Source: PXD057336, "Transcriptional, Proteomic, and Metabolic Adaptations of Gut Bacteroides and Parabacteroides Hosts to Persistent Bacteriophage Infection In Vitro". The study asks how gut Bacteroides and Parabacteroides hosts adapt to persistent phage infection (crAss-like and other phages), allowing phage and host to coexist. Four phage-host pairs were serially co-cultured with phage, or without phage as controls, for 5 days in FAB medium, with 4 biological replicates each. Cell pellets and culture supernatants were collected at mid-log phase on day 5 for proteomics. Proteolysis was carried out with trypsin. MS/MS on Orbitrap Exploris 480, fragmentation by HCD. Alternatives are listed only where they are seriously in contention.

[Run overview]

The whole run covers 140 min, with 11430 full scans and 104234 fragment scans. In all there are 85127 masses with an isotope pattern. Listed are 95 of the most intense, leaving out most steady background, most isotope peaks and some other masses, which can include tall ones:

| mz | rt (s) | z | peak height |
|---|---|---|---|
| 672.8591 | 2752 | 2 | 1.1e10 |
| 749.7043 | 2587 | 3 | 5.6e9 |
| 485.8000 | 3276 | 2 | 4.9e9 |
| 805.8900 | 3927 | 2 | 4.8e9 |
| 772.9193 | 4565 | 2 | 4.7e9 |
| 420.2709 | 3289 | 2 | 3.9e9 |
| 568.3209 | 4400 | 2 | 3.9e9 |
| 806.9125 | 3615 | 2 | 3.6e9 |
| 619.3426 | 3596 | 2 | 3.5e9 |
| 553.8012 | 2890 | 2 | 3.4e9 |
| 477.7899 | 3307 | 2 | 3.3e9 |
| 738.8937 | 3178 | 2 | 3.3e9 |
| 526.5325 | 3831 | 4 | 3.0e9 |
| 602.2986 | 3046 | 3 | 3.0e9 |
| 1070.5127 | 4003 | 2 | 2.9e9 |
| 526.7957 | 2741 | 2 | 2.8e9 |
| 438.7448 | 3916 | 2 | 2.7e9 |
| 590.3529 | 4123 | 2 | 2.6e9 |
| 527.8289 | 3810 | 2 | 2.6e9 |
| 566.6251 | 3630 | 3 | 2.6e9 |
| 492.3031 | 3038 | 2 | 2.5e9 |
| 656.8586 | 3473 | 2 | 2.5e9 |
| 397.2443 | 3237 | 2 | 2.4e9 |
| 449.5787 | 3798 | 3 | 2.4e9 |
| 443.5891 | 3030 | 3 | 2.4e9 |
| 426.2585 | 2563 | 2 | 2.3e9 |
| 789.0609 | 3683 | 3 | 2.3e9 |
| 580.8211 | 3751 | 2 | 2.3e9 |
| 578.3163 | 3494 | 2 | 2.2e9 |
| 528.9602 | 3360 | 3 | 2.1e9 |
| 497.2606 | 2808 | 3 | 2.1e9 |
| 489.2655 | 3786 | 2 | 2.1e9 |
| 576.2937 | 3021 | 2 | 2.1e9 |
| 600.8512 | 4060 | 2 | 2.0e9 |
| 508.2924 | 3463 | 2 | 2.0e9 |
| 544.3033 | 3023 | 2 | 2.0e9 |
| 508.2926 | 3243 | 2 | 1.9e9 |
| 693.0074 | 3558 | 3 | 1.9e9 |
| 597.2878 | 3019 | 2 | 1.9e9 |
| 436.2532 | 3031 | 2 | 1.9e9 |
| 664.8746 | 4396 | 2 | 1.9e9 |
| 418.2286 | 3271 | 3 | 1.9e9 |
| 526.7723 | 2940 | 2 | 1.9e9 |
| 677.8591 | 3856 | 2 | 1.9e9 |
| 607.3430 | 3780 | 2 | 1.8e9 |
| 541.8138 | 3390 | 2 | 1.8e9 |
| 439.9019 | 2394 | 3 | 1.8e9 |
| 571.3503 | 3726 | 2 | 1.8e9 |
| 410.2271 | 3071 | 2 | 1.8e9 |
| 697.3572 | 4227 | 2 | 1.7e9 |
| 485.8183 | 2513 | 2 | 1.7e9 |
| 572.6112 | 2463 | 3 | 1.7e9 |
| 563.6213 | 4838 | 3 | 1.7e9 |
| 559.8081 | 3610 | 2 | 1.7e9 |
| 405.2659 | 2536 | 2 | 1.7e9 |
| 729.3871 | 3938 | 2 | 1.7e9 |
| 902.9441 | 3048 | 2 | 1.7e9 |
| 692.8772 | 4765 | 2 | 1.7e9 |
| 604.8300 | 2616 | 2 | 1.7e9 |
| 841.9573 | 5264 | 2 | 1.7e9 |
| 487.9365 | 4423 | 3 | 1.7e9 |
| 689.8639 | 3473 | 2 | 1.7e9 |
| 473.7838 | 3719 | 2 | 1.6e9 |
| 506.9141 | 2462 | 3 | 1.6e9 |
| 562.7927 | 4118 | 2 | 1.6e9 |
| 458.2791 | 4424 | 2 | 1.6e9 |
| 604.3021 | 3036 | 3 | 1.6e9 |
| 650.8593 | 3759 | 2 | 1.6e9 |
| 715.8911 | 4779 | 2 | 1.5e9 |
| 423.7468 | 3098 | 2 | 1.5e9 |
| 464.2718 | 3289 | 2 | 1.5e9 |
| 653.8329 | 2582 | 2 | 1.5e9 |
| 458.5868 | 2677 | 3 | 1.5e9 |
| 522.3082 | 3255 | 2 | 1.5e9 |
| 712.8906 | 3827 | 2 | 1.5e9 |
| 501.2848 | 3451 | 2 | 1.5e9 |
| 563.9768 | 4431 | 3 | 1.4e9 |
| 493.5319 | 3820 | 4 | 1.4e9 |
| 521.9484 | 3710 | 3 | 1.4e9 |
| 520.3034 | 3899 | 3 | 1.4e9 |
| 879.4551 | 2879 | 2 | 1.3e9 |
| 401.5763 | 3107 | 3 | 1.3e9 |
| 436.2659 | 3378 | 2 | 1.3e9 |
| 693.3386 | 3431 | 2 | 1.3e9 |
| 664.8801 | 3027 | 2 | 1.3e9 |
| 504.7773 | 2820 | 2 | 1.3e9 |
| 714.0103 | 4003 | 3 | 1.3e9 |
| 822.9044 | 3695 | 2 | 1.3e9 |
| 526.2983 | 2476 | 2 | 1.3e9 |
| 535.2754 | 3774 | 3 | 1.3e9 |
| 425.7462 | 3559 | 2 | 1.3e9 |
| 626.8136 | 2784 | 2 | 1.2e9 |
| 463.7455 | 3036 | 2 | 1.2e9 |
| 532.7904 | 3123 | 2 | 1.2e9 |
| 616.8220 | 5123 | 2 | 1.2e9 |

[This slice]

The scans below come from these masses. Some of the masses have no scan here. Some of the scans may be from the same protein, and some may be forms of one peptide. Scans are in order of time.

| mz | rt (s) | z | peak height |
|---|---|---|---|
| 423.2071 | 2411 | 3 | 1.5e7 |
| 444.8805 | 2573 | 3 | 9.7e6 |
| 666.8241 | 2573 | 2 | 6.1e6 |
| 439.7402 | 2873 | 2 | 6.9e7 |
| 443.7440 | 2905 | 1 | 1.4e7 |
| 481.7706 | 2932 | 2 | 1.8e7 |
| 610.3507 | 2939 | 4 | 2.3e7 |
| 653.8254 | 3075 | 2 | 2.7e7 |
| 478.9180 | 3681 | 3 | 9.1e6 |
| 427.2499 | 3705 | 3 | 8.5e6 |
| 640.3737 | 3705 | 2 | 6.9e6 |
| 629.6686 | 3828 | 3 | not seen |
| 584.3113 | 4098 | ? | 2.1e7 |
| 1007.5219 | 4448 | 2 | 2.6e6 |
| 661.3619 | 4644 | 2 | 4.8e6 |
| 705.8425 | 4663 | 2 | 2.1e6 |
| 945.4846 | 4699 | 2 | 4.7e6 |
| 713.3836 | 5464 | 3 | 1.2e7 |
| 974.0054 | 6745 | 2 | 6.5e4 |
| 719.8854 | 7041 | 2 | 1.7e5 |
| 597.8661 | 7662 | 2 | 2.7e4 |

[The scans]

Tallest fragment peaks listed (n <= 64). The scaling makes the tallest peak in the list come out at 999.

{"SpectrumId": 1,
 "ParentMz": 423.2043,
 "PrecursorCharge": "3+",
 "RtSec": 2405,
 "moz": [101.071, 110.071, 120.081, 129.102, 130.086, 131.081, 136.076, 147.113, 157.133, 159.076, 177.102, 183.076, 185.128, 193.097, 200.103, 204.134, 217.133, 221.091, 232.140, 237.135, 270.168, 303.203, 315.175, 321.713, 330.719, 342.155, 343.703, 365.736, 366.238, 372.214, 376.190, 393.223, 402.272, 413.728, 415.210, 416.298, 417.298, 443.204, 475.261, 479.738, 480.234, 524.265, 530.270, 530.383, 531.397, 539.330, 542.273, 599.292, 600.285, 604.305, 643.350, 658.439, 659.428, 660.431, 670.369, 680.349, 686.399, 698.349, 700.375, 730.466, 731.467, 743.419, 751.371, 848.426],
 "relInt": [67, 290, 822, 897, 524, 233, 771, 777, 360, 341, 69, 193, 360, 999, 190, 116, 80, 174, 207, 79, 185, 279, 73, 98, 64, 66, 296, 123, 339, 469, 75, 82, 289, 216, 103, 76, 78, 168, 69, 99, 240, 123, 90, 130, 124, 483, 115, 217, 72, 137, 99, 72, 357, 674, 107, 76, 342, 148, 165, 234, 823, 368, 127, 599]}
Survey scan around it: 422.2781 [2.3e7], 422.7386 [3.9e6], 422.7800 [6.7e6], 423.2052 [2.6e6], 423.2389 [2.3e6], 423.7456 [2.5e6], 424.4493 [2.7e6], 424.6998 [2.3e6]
Peak annotations: y2 = 232.140, y4 = 475.261, y5 = 604.305, y6 = 751.371, y6 2+ = 376.190, y7 = 848.426, y9 2+ = 524.265, b2 = 221.091, y8-H2O 2+ = 479.738, y8-NH3 2+ = 480.234, a2 = 193.097, imm Q = 101.071, imm F = 120.081, imm Y = 136.076
Best candidate: GYAQPFEKDGR (90%)
Likely interfering peptide: TGFHVGVK [z=2] - y1 = 147.113, b2 = 159.076, y3 = 303.203, y4 = 402.272, b4 = 443.204, y5 = 539.330, b5 = 542.273, b6 = 599.292, y6 = 686.399, y7 = 743.419

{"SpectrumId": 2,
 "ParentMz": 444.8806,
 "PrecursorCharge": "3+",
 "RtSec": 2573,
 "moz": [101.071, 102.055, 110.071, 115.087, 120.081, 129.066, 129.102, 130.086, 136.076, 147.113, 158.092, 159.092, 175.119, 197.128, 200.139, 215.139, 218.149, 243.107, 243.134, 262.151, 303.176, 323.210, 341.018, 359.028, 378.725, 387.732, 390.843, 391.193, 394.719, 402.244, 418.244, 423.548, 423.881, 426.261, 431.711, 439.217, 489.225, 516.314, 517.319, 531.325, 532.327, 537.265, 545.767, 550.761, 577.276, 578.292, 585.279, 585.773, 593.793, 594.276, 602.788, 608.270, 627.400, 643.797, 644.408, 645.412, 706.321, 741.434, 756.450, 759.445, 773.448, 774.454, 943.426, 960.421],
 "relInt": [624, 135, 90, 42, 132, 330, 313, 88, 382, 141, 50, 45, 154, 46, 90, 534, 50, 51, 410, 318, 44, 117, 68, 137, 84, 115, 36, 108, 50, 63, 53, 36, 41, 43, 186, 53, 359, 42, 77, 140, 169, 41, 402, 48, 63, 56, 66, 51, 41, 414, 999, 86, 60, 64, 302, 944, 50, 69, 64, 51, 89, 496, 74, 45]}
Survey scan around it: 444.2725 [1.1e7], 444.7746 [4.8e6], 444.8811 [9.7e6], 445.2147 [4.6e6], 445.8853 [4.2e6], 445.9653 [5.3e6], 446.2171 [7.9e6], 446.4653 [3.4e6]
Peak annotations: y1 = 175.119, y2 = 262.151, y3 = 391.193, y4 = 577.276, y5 = 706.321, y6 2+ = 431.711, y7 2+ = 489.225, y8 2+ = 545.767, y9 2+ = 602.788, b2 = 129.066, b3 = 243.107, y1-NH3 = 158.092, y7-NH3 = 960.421, y9-NH3 2+ = 594.276, a2 = 101.071, imm E = 102.055, imm W = 159.092
Best candidate: GANLDREWESR (99%)

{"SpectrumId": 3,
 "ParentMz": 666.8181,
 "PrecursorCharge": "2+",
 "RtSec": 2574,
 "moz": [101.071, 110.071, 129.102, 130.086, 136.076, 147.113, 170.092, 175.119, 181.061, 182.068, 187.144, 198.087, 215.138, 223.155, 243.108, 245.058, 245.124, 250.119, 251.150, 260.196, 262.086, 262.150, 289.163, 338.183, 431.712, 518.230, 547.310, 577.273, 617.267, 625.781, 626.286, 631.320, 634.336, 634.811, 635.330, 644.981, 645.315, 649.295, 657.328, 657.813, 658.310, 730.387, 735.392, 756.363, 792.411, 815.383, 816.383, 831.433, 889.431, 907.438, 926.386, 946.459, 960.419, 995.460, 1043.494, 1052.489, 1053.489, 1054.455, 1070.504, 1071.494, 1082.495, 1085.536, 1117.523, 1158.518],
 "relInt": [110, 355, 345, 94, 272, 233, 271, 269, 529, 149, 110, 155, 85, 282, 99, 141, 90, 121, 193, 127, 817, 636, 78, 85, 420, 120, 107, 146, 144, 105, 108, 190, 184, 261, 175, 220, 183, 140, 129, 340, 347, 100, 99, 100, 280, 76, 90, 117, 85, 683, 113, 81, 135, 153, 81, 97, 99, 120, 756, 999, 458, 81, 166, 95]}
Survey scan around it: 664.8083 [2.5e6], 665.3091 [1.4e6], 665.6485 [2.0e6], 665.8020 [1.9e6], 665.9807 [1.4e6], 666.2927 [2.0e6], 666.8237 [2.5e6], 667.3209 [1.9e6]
The same neutral mass as scan 2, at another charge and at about the same time. Recurring here: that scan's b3, y1, y2, y4 and y6 2+.
Peak annotations: y1 = 175.119, y2 = 262.150, y4 = 577.273, y6 2+ = 431.712, b3 = 243.108, b7 = 756.363, b9 = 1071.494, b10 = 1158.518, y2-NH3 = 245.124, y7-NH3 = 960.419, b4-H2O = 338.183, b9-NH3 = 1054.455, a2 = 101.071, a9 = 1043.494, precursor-H2O 2+ = 657.813, precursor-NH3 2+ = 658.310
Best candidate: GANLDREWESR (99%)
Likely interfering peptide: NM(ox)YNGTSGTELK [z=2] - y1 = 147.113, y2 = 260.196, b2 = 262.086, y5 = 547.310, y6 = 634.336, y7 = 735.392, y8 = 792.411

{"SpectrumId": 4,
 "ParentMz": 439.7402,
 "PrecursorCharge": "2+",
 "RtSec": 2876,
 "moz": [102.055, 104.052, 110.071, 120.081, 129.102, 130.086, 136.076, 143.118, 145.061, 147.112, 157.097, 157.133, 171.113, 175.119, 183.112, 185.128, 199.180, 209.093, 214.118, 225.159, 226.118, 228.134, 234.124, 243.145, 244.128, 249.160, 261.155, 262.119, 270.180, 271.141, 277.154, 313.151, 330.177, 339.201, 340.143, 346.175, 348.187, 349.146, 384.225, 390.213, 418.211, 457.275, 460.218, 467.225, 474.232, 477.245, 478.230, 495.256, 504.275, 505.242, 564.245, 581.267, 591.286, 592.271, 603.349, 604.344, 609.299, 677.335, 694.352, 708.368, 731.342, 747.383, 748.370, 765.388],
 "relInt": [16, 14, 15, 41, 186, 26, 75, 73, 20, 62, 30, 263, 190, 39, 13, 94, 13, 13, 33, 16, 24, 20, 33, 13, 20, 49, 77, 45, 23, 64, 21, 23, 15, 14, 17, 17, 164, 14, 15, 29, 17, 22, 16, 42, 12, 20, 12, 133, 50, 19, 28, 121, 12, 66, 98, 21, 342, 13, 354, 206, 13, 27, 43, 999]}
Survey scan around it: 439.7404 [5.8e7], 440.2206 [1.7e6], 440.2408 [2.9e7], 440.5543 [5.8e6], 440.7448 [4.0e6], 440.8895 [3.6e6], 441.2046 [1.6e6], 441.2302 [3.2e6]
Peak annotations: y1 = 147.112, y2 = 261.155, y3 = 348.187, y4 = 495.256, y5 = 609.299, y6 = 708.368, y7 = 765.388, b2 = 171.113, b3 = 270.180, b4 = 384.225, y1-H2O = 129.102, y1-NH3 = 130.086, y2-H2O = 243.145, y2-NH3 = 244.128, y3-H2O = 330.177, y4-H2O = 477.245, y4-NH3 = 478.230, y5-H2O = 591.286, y5-NH3 = 592.271, y6-NH3 2+ = 346.175, y7-H2O = 747.383, a2 = 143.118, int(GV) = 157.097, int(VN) = 214.118, int(NF-CO) = 234.124, int(NF) = 262.119, int(GVN) = 271.141, int(GVNF) = 418.211, imm F = 120.081
Best candidate: IGVNFSNK (99%)

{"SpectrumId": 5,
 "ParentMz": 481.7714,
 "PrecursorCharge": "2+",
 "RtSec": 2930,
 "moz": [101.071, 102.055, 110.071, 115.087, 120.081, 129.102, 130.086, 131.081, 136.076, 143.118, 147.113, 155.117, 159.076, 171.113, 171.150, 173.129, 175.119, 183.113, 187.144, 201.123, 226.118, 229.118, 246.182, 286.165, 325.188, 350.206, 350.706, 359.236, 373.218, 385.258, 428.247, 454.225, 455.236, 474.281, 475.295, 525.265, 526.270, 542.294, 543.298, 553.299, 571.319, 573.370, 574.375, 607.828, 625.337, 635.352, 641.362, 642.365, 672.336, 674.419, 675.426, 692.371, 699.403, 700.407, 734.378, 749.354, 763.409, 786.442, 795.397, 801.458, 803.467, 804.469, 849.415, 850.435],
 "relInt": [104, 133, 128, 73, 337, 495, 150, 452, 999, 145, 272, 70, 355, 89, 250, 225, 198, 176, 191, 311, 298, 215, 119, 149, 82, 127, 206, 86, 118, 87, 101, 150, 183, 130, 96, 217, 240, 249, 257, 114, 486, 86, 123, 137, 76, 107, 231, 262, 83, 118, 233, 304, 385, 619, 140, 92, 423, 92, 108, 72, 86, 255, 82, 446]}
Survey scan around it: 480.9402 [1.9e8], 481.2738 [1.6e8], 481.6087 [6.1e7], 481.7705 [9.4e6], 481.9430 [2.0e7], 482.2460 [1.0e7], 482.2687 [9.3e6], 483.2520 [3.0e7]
Peak annotations: y1 = 175.119, y3 = 359.236, y5 = 573.370, y6 = 674.419, y7 = 803.467, b2 = 159.076, y7-NH3 = 786.442, a2 = 131.081, imm E = 102.055, y5 13C = 574.375, y6 13C = 675.426, y7 13C = 804.469
Best candidate: SAETTLALR picked at isotope +1 (75%)

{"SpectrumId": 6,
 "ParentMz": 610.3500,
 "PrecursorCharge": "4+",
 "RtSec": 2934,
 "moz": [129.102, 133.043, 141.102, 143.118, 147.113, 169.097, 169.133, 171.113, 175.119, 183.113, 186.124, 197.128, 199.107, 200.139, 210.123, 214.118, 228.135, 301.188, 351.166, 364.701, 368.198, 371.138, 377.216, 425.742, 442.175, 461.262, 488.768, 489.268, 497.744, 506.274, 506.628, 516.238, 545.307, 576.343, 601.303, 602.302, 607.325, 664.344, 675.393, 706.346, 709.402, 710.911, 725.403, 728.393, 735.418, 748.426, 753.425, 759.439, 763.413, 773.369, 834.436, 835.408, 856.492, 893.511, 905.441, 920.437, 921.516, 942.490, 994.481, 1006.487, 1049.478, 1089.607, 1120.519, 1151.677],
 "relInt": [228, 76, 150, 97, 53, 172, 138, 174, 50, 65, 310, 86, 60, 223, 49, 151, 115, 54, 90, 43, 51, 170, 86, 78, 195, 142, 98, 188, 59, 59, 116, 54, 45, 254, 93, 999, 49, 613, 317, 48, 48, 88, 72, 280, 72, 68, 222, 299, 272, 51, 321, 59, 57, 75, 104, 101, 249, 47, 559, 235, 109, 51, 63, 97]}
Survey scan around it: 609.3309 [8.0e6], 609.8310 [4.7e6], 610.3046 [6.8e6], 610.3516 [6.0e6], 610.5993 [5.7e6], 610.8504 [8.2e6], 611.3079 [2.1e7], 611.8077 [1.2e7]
Peak annotations: no ion series assigned
Best candidate: no confident match
A peptide near this m/z would explain some peaks: QVC(cam)AVGTTVMR [z=2] - y1 = 175.119, b2 = 228.135, y4 = 506.274, y5 = 607.325, y6 = 664.344, y7 = 763.413, y9 = 994.481

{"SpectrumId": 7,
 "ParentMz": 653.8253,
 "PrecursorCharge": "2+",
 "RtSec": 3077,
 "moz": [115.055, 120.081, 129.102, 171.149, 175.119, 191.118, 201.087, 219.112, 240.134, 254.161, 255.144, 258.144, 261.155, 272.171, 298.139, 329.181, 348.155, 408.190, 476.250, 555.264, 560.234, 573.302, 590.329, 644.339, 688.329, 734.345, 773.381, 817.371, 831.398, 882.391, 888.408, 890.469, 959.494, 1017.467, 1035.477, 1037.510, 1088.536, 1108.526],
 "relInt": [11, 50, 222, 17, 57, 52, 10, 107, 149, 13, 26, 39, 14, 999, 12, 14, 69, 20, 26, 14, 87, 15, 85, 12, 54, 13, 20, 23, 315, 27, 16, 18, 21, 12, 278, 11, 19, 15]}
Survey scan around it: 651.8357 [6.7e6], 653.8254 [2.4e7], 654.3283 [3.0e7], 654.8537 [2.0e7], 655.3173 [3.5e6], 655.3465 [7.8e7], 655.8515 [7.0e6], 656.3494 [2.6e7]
Peak annotations: y1 = 175.119, y2 = 272.171, y6 = 734.345, y7 = 831.398, b4 = 476.250, b5 = 573.302, b9 = 1035.477, y2-H2O = 254.161, y2-NH3 = 255.144, b9-H2O = 1017.467, int(EA) = 201.087, int(FEA) = 348.155, int(PFEAD) = 560.234, imm F = 120.081
Best candidate: QYALPFEADPR (90%)

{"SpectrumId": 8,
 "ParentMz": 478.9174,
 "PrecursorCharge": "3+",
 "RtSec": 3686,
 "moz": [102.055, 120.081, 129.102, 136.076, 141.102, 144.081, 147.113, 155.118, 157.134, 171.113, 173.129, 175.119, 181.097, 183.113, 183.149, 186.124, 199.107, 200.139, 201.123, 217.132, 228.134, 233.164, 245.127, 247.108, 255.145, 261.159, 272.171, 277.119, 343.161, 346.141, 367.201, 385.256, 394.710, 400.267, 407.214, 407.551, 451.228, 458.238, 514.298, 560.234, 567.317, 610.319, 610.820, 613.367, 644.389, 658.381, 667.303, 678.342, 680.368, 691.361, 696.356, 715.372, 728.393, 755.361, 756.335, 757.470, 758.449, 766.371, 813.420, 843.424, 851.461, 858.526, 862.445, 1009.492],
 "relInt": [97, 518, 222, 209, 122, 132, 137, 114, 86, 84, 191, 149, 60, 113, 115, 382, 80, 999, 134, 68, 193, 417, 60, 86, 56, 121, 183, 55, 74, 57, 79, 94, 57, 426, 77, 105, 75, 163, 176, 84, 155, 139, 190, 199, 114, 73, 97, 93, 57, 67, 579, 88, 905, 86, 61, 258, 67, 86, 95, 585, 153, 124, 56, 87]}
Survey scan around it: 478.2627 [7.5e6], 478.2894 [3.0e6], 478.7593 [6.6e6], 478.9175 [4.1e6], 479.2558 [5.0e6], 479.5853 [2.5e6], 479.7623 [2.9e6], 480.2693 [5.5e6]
Peak annotations: y1 = 147.113, y3 = 400.267, y6 = 715.372, y7 = 862.445, y1-H2O = 129.102, b3-NH3 = 346.141, b4-H2O = 458.238, imm E = 102.055, imm F = 120.081, imm Y = 136.076
Best candidate: QYALPFEADPRK (90%)
Likely interfering peptide: NVPLDKVTDFER [z=3] - y1 = 175.119, y3 = 451.228, y5 = 667.303, y6 = 766.371, y8 = 1009.492

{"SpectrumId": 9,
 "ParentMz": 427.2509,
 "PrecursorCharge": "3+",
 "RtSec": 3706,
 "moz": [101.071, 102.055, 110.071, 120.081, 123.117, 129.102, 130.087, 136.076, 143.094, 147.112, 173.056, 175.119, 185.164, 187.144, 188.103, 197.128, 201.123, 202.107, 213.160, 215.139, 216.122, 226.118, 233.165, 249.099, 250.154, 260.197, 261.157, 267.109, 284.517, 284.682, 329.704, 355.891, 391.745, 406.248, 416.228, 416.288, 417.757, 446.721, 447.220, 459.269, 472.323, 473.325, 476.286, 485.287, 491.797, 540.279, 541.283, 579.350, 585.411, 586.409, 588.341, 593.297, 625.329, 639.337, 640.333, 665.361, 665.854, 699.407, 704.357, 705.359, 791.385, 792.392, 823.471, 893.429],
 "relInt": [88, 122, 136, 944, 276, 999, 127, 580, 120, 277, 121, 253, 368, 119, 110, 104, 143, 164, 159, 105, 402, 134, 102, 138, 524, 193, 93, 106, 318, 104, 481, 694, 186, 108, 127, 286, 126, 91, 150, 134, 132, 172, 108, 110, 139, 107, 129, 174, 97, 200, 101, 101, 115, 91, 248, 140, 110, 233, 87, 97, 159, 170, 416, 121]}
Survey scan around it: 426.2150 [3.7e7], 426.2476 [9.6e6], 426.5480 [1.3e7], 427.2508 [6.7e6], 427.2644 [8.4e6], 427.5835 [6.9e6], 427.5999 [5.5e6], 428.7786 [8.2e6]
Peak annotations: y1 = 147.112, y2 = 260.197, y4 = 416.288, y5 = 579.350, y7 = 823.471, y8 2+ = 476.286, y1-H2O = 129.102, y1-NH3 = 130.087, a2 = 188.103, imm F = 120.081, imm Y = 136.076
Best candidate: NTLKPFYGVLK (99%)

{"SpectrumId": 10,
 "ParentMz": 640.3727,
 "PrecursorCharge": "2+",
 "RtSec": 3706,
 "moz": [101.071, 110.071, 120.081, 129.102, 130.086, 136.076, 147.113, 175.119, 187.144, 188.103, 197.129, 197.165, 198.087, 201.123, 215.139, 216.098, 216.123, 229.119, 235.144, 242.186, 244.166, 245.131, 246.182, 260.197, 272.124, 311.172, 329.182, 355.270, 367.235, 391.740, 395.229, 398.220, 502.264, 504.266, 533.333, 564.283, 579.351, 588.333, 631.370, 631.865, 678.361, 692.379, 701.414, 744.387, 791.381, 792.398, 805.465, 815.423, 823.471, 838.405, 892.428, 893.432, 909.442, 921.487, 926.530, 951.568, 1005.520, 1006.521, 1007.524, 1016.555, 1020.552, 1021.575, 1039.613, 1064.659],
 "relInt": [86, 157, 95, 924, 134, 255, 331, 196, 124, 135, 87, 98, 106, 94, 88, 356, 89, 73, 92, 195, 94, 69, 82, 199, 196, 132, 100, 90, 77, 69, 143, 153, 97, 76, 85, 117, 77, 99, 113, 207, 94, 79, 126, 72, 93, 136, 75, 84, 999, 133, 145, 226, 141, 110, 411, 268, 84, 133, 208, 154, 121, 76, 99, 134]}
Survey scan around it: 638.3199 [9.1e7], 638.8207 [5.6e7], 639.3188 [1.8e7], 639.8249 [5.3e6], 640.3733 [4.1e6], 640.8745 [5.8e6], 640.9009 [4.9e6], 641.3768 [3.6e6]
Same neutral mass as scan 9, in a different charge state and at about the same time. The peaks in common include that scan's y1, y2, y5 and y7.
Peak annotations: y1 = 147.113, y2 = 260.197, y5 = 579.351, y7 = 823.471, y8 = 951.568, y9 = 1064.659, b2 = 216.098, b3 = 329.182, b8 = 921.487, b9 = 1020.552, y1-H2O = 129.102, y1-NH3 = 130.086, b2-H2O = 198.087, b3-H2O = 311.172, b9-NH3 2+ = 502.264, a2 = 188.103, precursor-H2O 2+ = 631.370, precursor-NH3 2+ = 631.865, int(PFYGV) = 564.283, imm F = 120.081, imm Y = 136.076
Best candidate: NTLKPFYGVLK (99%)
Likely interfering peptide: KLLPQIEAQLK [z=2] - b2 = 242.186, b3 = 355.270, y5 = 588.333, y8 = 926.530, y9 = 1039.613

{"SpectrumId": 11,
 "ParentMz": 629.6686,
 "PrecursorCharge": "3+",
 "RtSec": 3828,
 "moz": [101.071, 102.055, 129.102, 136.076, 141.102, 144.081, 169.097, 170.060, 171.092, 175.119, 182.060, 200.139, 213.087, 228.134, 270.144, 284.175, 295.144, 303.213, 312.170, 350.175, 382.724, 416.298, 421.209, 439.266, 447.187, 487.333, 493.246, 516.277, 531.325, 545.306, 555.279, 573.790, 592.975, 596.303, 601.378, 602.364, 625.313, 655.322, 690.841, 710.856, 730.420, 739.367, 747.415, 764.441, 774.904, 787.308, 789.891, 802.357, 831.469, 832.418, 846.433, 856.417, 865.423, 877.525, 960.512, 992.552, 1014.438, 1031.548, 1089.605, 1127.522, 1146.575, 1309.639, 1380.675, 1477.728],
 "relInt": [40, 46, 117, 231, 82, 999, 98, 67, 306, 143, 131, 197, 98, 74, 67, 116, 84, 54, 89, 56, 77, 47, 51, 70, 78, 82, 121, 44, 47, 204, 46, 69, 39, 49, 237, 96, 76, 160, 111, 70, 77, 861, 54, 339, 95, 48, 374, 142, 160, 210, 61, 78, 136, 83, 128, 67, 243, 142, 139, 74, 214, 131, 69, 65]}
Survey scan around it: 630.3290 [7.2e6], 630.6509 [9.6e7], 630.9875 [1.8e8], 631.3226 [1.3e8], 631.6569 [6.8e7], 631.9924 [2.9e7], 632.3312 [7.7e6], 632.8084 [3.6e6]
Peak annotations: y4 = 487.333, y5 = 601.378, y6 = 764.441, y6 2+ = 382.724, y1-H2O = 129.102, y6-NH3 = 747.415, imm Y = 136.076
Best candidate: ILTFFDISADYNNLLK (45%) or DVDLNGLAKDVESTVRR (10%)

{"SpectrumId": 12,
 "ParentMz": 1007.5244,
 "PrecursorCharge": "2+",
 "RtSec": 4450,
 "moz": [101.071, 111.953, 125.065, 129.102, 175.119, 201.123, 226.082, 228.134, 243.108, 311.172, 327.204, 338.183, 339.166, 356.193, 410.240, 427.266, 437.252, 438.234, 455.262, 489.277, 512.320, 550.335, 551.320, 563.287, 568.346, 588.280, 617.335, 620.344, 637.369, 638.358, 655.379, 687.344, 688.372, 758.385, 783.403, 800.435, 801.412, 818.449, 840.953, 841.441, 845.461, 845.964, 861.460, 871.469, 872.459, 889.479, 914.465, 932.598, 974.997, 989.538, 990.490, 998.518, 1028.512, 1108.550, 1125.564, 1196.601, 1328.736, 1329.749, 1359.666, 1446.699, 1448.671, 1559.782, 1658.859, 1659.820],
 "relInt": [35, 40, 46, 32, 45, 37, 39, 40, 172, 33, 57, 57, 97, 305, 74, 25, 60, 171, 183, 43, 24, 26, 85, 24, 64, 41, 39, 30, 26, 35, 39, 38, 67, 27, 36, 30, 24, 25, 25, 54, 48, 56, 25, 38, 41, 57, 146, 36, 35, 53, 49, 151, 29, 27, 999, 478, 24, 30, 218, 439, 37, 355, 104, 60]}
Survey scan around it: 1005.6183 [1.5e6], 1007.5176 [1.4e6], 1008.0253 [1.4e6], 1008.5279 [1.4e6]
Peak annotations: y1 = 175.119, y4 = 489.277, y5 = 617.335, y6 = 688.372, y8 = 914.465, y9 = 1028.512, y10 = 1125.564, y10 2+ = 563.287, y11 = 1196.601, y12 = 1359.666, y13 = 1446.699, y14 = 1559.782, y15 = 1658.859, b2 = 243.108, b3 = 356.193, b4 = 455.262, b5 = 568.346, b6 = 655.379, b7 = 818.449, b8 = 889.479, b2-NH3 = 226.082, b3-H2O = 338.183, b3-NH3 = 339.166, b4-H2O = 437.252, b4-NH3 = 438.234, b5-H2O = 550.335, b5-NH3 = 551.320, b6-H2O = 637.369, b7-H2O = 800.435, b7-NH3 = 801.412, b8-H2O = 871.469, b8-NH3 = 872.459, a1 = 101.071, a4 = 427.266, precursor-H2O 2+ = 998.518, int(LS) = 201.123, int(NL) = 228.134, int(NLV) = 327.204
Best candidate: QNLVLSYAPNPEAQSNIR (99%)

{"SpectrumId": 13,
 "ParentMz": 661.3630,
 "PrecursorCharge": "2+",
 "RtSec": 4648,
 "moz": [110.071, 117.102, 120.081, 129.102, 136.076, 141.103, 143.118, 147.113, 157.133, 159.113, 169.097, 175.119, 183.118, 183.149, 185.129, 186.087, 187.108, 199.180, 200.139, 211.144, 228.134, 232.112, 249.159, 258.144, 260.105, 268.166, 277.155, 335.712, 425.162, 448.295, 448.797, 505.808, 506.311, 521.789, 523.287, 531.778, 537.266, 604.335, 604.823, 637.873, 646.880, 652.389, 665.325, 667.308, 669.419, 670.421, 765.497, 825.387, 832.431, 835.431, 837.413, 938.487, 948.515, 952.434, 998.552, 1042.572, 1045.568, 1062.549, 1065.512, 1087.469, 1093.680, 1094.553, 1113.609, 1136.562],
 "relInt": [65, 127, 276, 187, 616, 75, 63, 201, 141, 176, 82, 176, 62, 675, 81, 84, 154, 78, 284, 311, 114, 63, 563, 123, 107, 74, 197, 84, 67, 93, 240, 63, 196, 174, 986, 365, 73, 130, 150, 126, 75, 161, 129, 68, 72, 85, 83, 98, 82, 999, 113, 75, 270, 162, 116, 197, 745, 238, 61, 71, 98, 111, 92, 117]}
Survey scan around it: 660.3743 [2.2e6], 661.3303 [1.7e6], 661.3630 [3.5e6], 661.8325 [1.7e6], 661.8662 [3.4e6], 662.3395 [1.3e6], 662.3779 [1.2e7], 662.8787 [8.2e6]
Peak annotations: y1 = 147.113, y4 = 537.266, y5 = 665.325, y7 = 835.431, y8 = 948.515, y9 = 1045.568, y9 2+ = 523.287, y10 2+ = 604.823, b2 = 277.155, y1-H2O = 129.102, y2-H2O = 258.144, a2 = 249.159, int(PI-CO) = 183.149, int(PI) = 211.144, int(PIG) = 268.166, imm F = 120.081, imm Y = 136.076
Best candidate: IYPIGIQNFEK (99%)

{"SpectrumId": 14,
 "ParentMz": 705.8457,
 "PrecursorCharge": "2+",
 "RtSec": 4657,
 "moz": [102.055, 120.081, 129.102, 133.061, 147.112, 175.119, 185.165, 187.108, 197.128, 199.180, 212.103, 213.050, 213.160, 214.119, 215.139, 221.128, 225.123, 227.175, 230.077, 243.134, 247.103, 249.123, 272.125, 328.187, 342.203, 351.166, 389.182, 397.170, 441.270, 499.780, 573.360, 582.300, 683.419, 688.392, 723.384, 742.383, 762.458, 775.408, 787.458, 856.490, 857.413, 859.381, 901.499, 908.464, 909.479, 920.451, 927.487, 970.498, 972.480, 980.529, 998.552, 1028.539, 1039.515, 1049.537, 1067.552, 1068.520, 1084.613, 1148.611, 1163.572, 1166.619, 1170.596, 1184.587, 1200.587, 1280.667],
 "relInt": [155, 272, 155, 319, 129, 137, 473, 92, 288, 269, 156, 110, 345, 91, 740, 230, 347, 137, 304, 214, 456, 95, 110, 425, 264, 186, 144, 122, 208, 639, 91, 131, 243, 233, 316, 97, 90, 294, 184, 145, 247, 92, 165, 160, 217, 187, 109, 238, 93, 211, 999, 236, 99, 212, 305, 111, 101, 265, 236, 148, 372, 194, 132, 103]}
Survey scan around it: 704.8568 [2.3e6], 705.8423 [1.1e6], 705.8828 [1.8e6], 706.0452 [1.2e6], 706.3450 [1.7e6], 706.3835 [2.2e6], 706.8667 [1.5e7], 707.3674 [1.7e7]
Peak annotations: y1 = 147.112, y6 = 723.384, y8 = 908.464, y9 = 1039.515, b2 = 243.134, y1-H2O = 129.102, b2-H2O = 225.123, a1 = 102.055, a2 = 215.139, imm F = 120.081
Best candidate: EIEMGQPNAFFK (55%)

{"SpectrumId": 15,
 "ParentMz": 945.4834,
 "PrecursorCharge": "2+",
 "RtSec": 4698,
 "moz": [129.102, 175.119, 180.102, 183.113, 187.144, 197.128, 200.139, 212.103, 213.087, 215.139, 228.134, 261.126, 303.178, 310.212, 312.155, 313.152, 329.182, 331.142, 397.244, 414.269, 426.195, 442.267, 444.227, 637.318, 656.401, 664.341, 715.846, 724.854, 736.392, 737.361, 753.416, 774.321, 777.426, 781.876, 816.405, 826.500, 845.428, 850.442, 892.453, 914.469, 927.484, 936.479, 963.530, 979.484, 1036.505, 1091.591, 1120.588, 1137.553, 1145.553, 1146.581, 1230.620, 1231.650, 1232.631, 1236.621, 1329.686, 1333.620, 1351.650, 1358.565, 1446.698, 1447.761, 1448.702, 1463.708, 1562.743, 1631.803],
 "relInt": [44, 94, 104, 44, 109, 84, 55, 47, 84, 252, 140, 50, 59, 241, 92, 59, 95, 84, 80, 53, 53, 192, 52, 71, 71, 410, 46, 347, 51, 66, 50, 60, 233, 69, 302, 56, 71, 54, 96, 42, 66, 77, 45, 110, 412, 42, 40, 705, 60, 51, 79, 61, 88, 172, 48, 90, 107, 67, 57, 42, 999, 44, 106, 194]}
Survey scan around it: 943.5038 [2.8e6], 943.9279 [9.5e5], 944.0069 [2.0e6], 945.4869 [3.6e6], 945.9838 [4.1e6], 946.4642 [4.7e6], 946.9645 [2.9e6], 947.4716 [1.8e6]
Peak annotations: y1 = 175.119, y2 = 303.178, y5 = 664.341, y6 = 777.426, y7 = 892.453, y8 = 979.484, y9 = 1036.505, y10 = 1137.553, y11 = 1236.621, y12 = 1351.650, y13 = 1448.702, y13 2+ = 724.854, y14 = 1562.743, y14 2+ = 781.876, b2 = 215.139, b4 = 442.267, b7 = 753.416, y13-H2O 2+ = 715.846, b2-H2O = 197.128, b3-H2O = 310.212, b6-NH3 = 637.318, b7-NH3 = 736.392, a2 = 187.144, a4 = 414.269, precursor-H2O 2+ = 936.479, int(LN-CO) = 200.139, int(NP) = 212.103, int(PD) = 213.087, int(LN) = 228.134, int(PDV) = 312.155, int(TLN) = 329.182
Best candidate: LTLNPDVTGSDLPTYQR (99%)
Likely interfering peptide: LM(ox)PADEQQLLFENTAR [z=2] - b2 = 261.126, y6 = 737.361, y7 = 850.442, y8 = 963.530, y9 = 1091.591, y12 = 1463.708, y14 = 1631.803

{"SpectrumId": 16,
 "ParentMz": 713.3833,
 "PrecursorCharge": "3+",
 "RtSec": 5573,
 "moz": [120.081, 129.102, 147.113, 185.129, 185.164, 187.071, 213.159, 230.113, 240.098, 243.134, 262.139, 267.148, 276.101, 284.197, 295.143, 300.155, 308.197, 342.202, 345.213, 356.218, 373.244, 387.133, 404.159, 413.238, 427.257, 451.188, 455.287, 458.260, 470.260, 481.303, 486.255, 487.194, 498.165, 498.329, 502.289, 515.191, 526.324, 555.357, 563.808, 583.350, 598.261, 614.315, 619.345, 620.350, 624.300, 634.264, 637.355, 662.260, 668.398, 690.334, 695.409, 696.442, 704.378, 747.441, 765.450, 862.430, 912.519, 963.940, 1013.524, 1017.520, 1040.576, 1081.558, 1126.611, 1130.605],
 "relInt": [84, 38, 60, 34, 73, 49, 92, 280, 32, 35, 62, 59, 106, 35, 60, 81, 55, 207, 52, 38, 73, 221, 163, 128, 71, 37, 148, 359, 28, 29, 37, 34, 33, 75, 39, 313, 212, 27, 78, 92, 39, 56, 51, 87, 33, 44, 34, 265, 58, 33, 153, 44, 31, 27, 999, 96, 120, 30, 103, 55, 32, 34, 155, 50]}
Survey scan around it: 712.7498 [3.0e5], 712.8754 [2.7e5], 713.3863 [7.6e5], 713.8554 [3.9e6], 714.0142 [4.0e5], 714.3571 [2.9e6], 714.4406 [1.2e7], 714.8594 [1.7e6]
Peak annotations: y1 = 147.113, b2 = 243.134, b3 = 356.218, b4 = 455.287, b5 = 526.324, b10 = 1130.605, y1-H2O = 129.102, y7-H2O = 747.441, b11-H2O 2+ = 614.315, a5 = 498.329, int(LVA) = 284.197
Best candidate: EILVAYNGNRDQASIHIPK (40%)

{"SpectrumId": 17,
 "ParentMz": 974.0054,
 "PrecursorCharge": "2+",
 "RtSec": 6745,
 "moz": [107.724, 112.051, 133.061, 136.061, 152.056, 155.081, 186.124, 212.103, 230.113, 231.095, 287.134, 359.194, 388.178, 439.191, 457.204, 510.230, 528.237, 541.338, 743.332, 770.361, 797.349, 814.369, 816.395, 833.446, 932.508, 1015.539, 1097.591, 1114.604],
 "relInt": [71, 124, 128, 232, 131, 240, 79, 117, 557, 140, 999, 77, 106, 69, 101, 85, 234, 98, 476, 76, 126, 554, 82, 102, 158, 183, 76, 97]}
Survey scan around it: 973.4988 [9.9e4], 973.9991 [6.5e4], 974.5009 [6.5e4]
Peak annotations: no ion series assigned
Best candidate: no confident match
A peptide near this m/z would explain some peaks: TLINVYEVTVAPNSGTPGN [z=2] - y1 = 133.061, y3 = 287.134, b5 = 541.338, y8 = 743.332, y9 = 814.369, b7 = 833.446, b8 = 932.508

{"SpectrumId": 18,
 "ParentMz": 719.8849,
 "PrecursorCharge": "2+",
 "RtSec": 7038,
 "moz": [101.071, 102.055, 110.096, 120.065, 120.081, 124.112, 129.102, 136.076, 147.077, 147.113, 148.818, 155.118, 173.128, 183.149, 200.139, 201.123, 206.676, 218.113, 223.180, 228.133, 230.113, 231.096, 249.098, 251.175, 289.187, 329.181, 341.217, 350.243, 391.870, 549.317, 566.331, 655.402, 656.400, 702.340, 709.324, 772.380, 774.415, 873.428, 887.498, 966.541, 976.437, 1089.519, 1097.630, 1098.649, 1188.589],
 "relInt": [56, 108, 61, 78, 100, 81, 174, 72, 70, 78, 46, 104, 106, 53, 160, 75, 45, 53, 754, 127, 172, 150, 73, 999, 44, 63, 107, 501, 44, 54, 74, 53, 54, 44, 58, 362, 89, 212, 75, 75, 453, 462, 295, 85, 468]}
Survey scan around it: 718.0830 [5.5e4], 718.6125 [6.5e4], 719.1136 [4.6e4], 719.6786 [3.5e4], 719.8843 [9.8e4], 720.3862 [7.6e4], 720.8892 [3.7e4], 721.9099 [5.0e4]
Peak annotations: no ion series assigned
Best candidate: unassigned

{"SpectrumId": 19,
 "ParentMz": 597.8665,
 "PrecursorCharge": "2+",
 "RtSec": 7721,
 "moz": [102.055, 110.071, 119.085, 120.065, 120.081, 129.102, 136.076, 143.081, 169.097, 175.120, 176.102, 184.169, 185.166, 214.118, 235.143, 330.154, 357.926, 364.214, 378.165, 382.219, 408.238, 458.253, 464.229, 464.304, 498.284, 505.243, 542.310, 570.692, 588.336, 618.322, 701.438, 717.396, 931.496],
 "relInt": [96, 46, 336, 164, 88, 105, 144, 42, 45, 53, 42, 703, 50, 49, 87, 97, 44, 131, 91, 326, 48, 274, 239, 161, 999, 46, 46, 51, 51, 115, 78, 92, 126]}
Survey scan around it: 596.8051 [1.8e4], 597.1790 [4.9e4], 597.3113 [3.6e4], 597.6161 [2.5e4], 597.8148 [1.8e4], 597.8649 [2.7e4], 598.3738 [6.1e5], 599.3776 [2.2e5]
Peak annotations: no ion series assigned
Best candidate: unknown

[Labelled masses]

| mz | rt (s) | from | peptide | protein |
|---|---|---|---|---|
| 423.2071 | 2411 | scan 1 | GYAQPFEKDGR | a variant or close relative of Putative AAA-ATPase (A0A6N2UJU7) |
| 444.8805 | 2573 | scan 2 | GANLDREWESR | Glycoside hydrolase family 95 protein (A0A415N9N6) |
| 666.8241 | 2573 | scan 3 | GANLDREWESR | Glycoside hydrolase family 95 protein (A0A415N9N6) |
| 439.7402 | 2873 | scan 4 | IGVNFSNK | Putative AAA-ATPase (A0A6N2UJU7) |
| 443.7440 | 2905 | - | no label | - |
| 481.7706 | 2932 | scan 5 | SAETTLALR picked at isotope +1 (uncertain) | Putative AAA-ATPase (A0A6N2UJU7), if the peptide is right |
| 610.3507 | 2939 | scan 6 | no label | - |
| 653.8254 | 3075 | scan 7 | QYALPFEADPR | Putative AAA-ATPase (A0A6N2UJU7) |
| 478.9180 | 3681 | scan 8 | QYALPFEADPRK | Putative AAA-ATPase (A0A6N2UJU7) |
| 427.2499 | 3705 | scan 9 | NTLKPFYGVLK | Putative AAA-ATPase (A0A6N2UJU7) |
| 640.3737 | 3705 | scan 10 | NTLKPFYGVLK | Putative AAA-ATPase (A0A6N2UJU7) |
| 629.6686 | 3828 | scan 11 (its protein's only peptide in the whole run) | ILTFFDISADYNNLLK (only a guess) | ATP-binding protein (A0AAI9RXF3), if the peptide is right (rests on one peptide) |
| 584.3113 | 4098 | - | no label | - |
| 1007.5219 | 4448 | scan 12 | QNLVLSYAPNPEAQSNIR | Glycoside hydrolase family 95 protein (A0A415N9N6) |
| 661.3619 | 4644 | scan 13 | IYPIGIQNFEK | Putative AAA-ATPase (A0A6N2UJU7) |
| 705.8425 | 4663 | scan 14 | EIEMGQPNAFFK (uncertain) | Putative AAA-ATPase (A0A6N2UJU7), if the peptide is right |
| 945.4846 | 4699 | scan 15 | LTLNPDVTGSDLPTYQR | Glycoside hydrolase family 95 protein (A0A415N9N6) |
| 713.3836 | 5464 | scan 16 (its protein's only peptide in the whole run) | EILVAYNGNRDQASIHIPK (only a guess) | Pullulanase (A0A174NY16), if the peptide is right (rests on one peptide) |
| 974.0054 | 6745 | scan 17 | no label | - |
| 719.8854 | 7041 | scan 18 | no label | - |
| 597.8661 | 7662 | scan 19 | no label | - |

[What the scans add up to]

- Scans 1, 4, 7, 8, 9, 10 and 13: 6 peptides of Putative AAA-ATPase (BILFYP9_02128, A0A6N2UJU7, Bacteroides intestinalis) or of its close relatives. Scans 5 and 14 may belong here too.
- Scans 2, 3, 12 and 15: 3 peptides of Glycoside hydrolase family 95 protein (DWZ95_09700, A0A415N9N6, Bacteroides intestinalis). These scans cover residues 53-63, 226-243 and 356-372 of its 817 residues.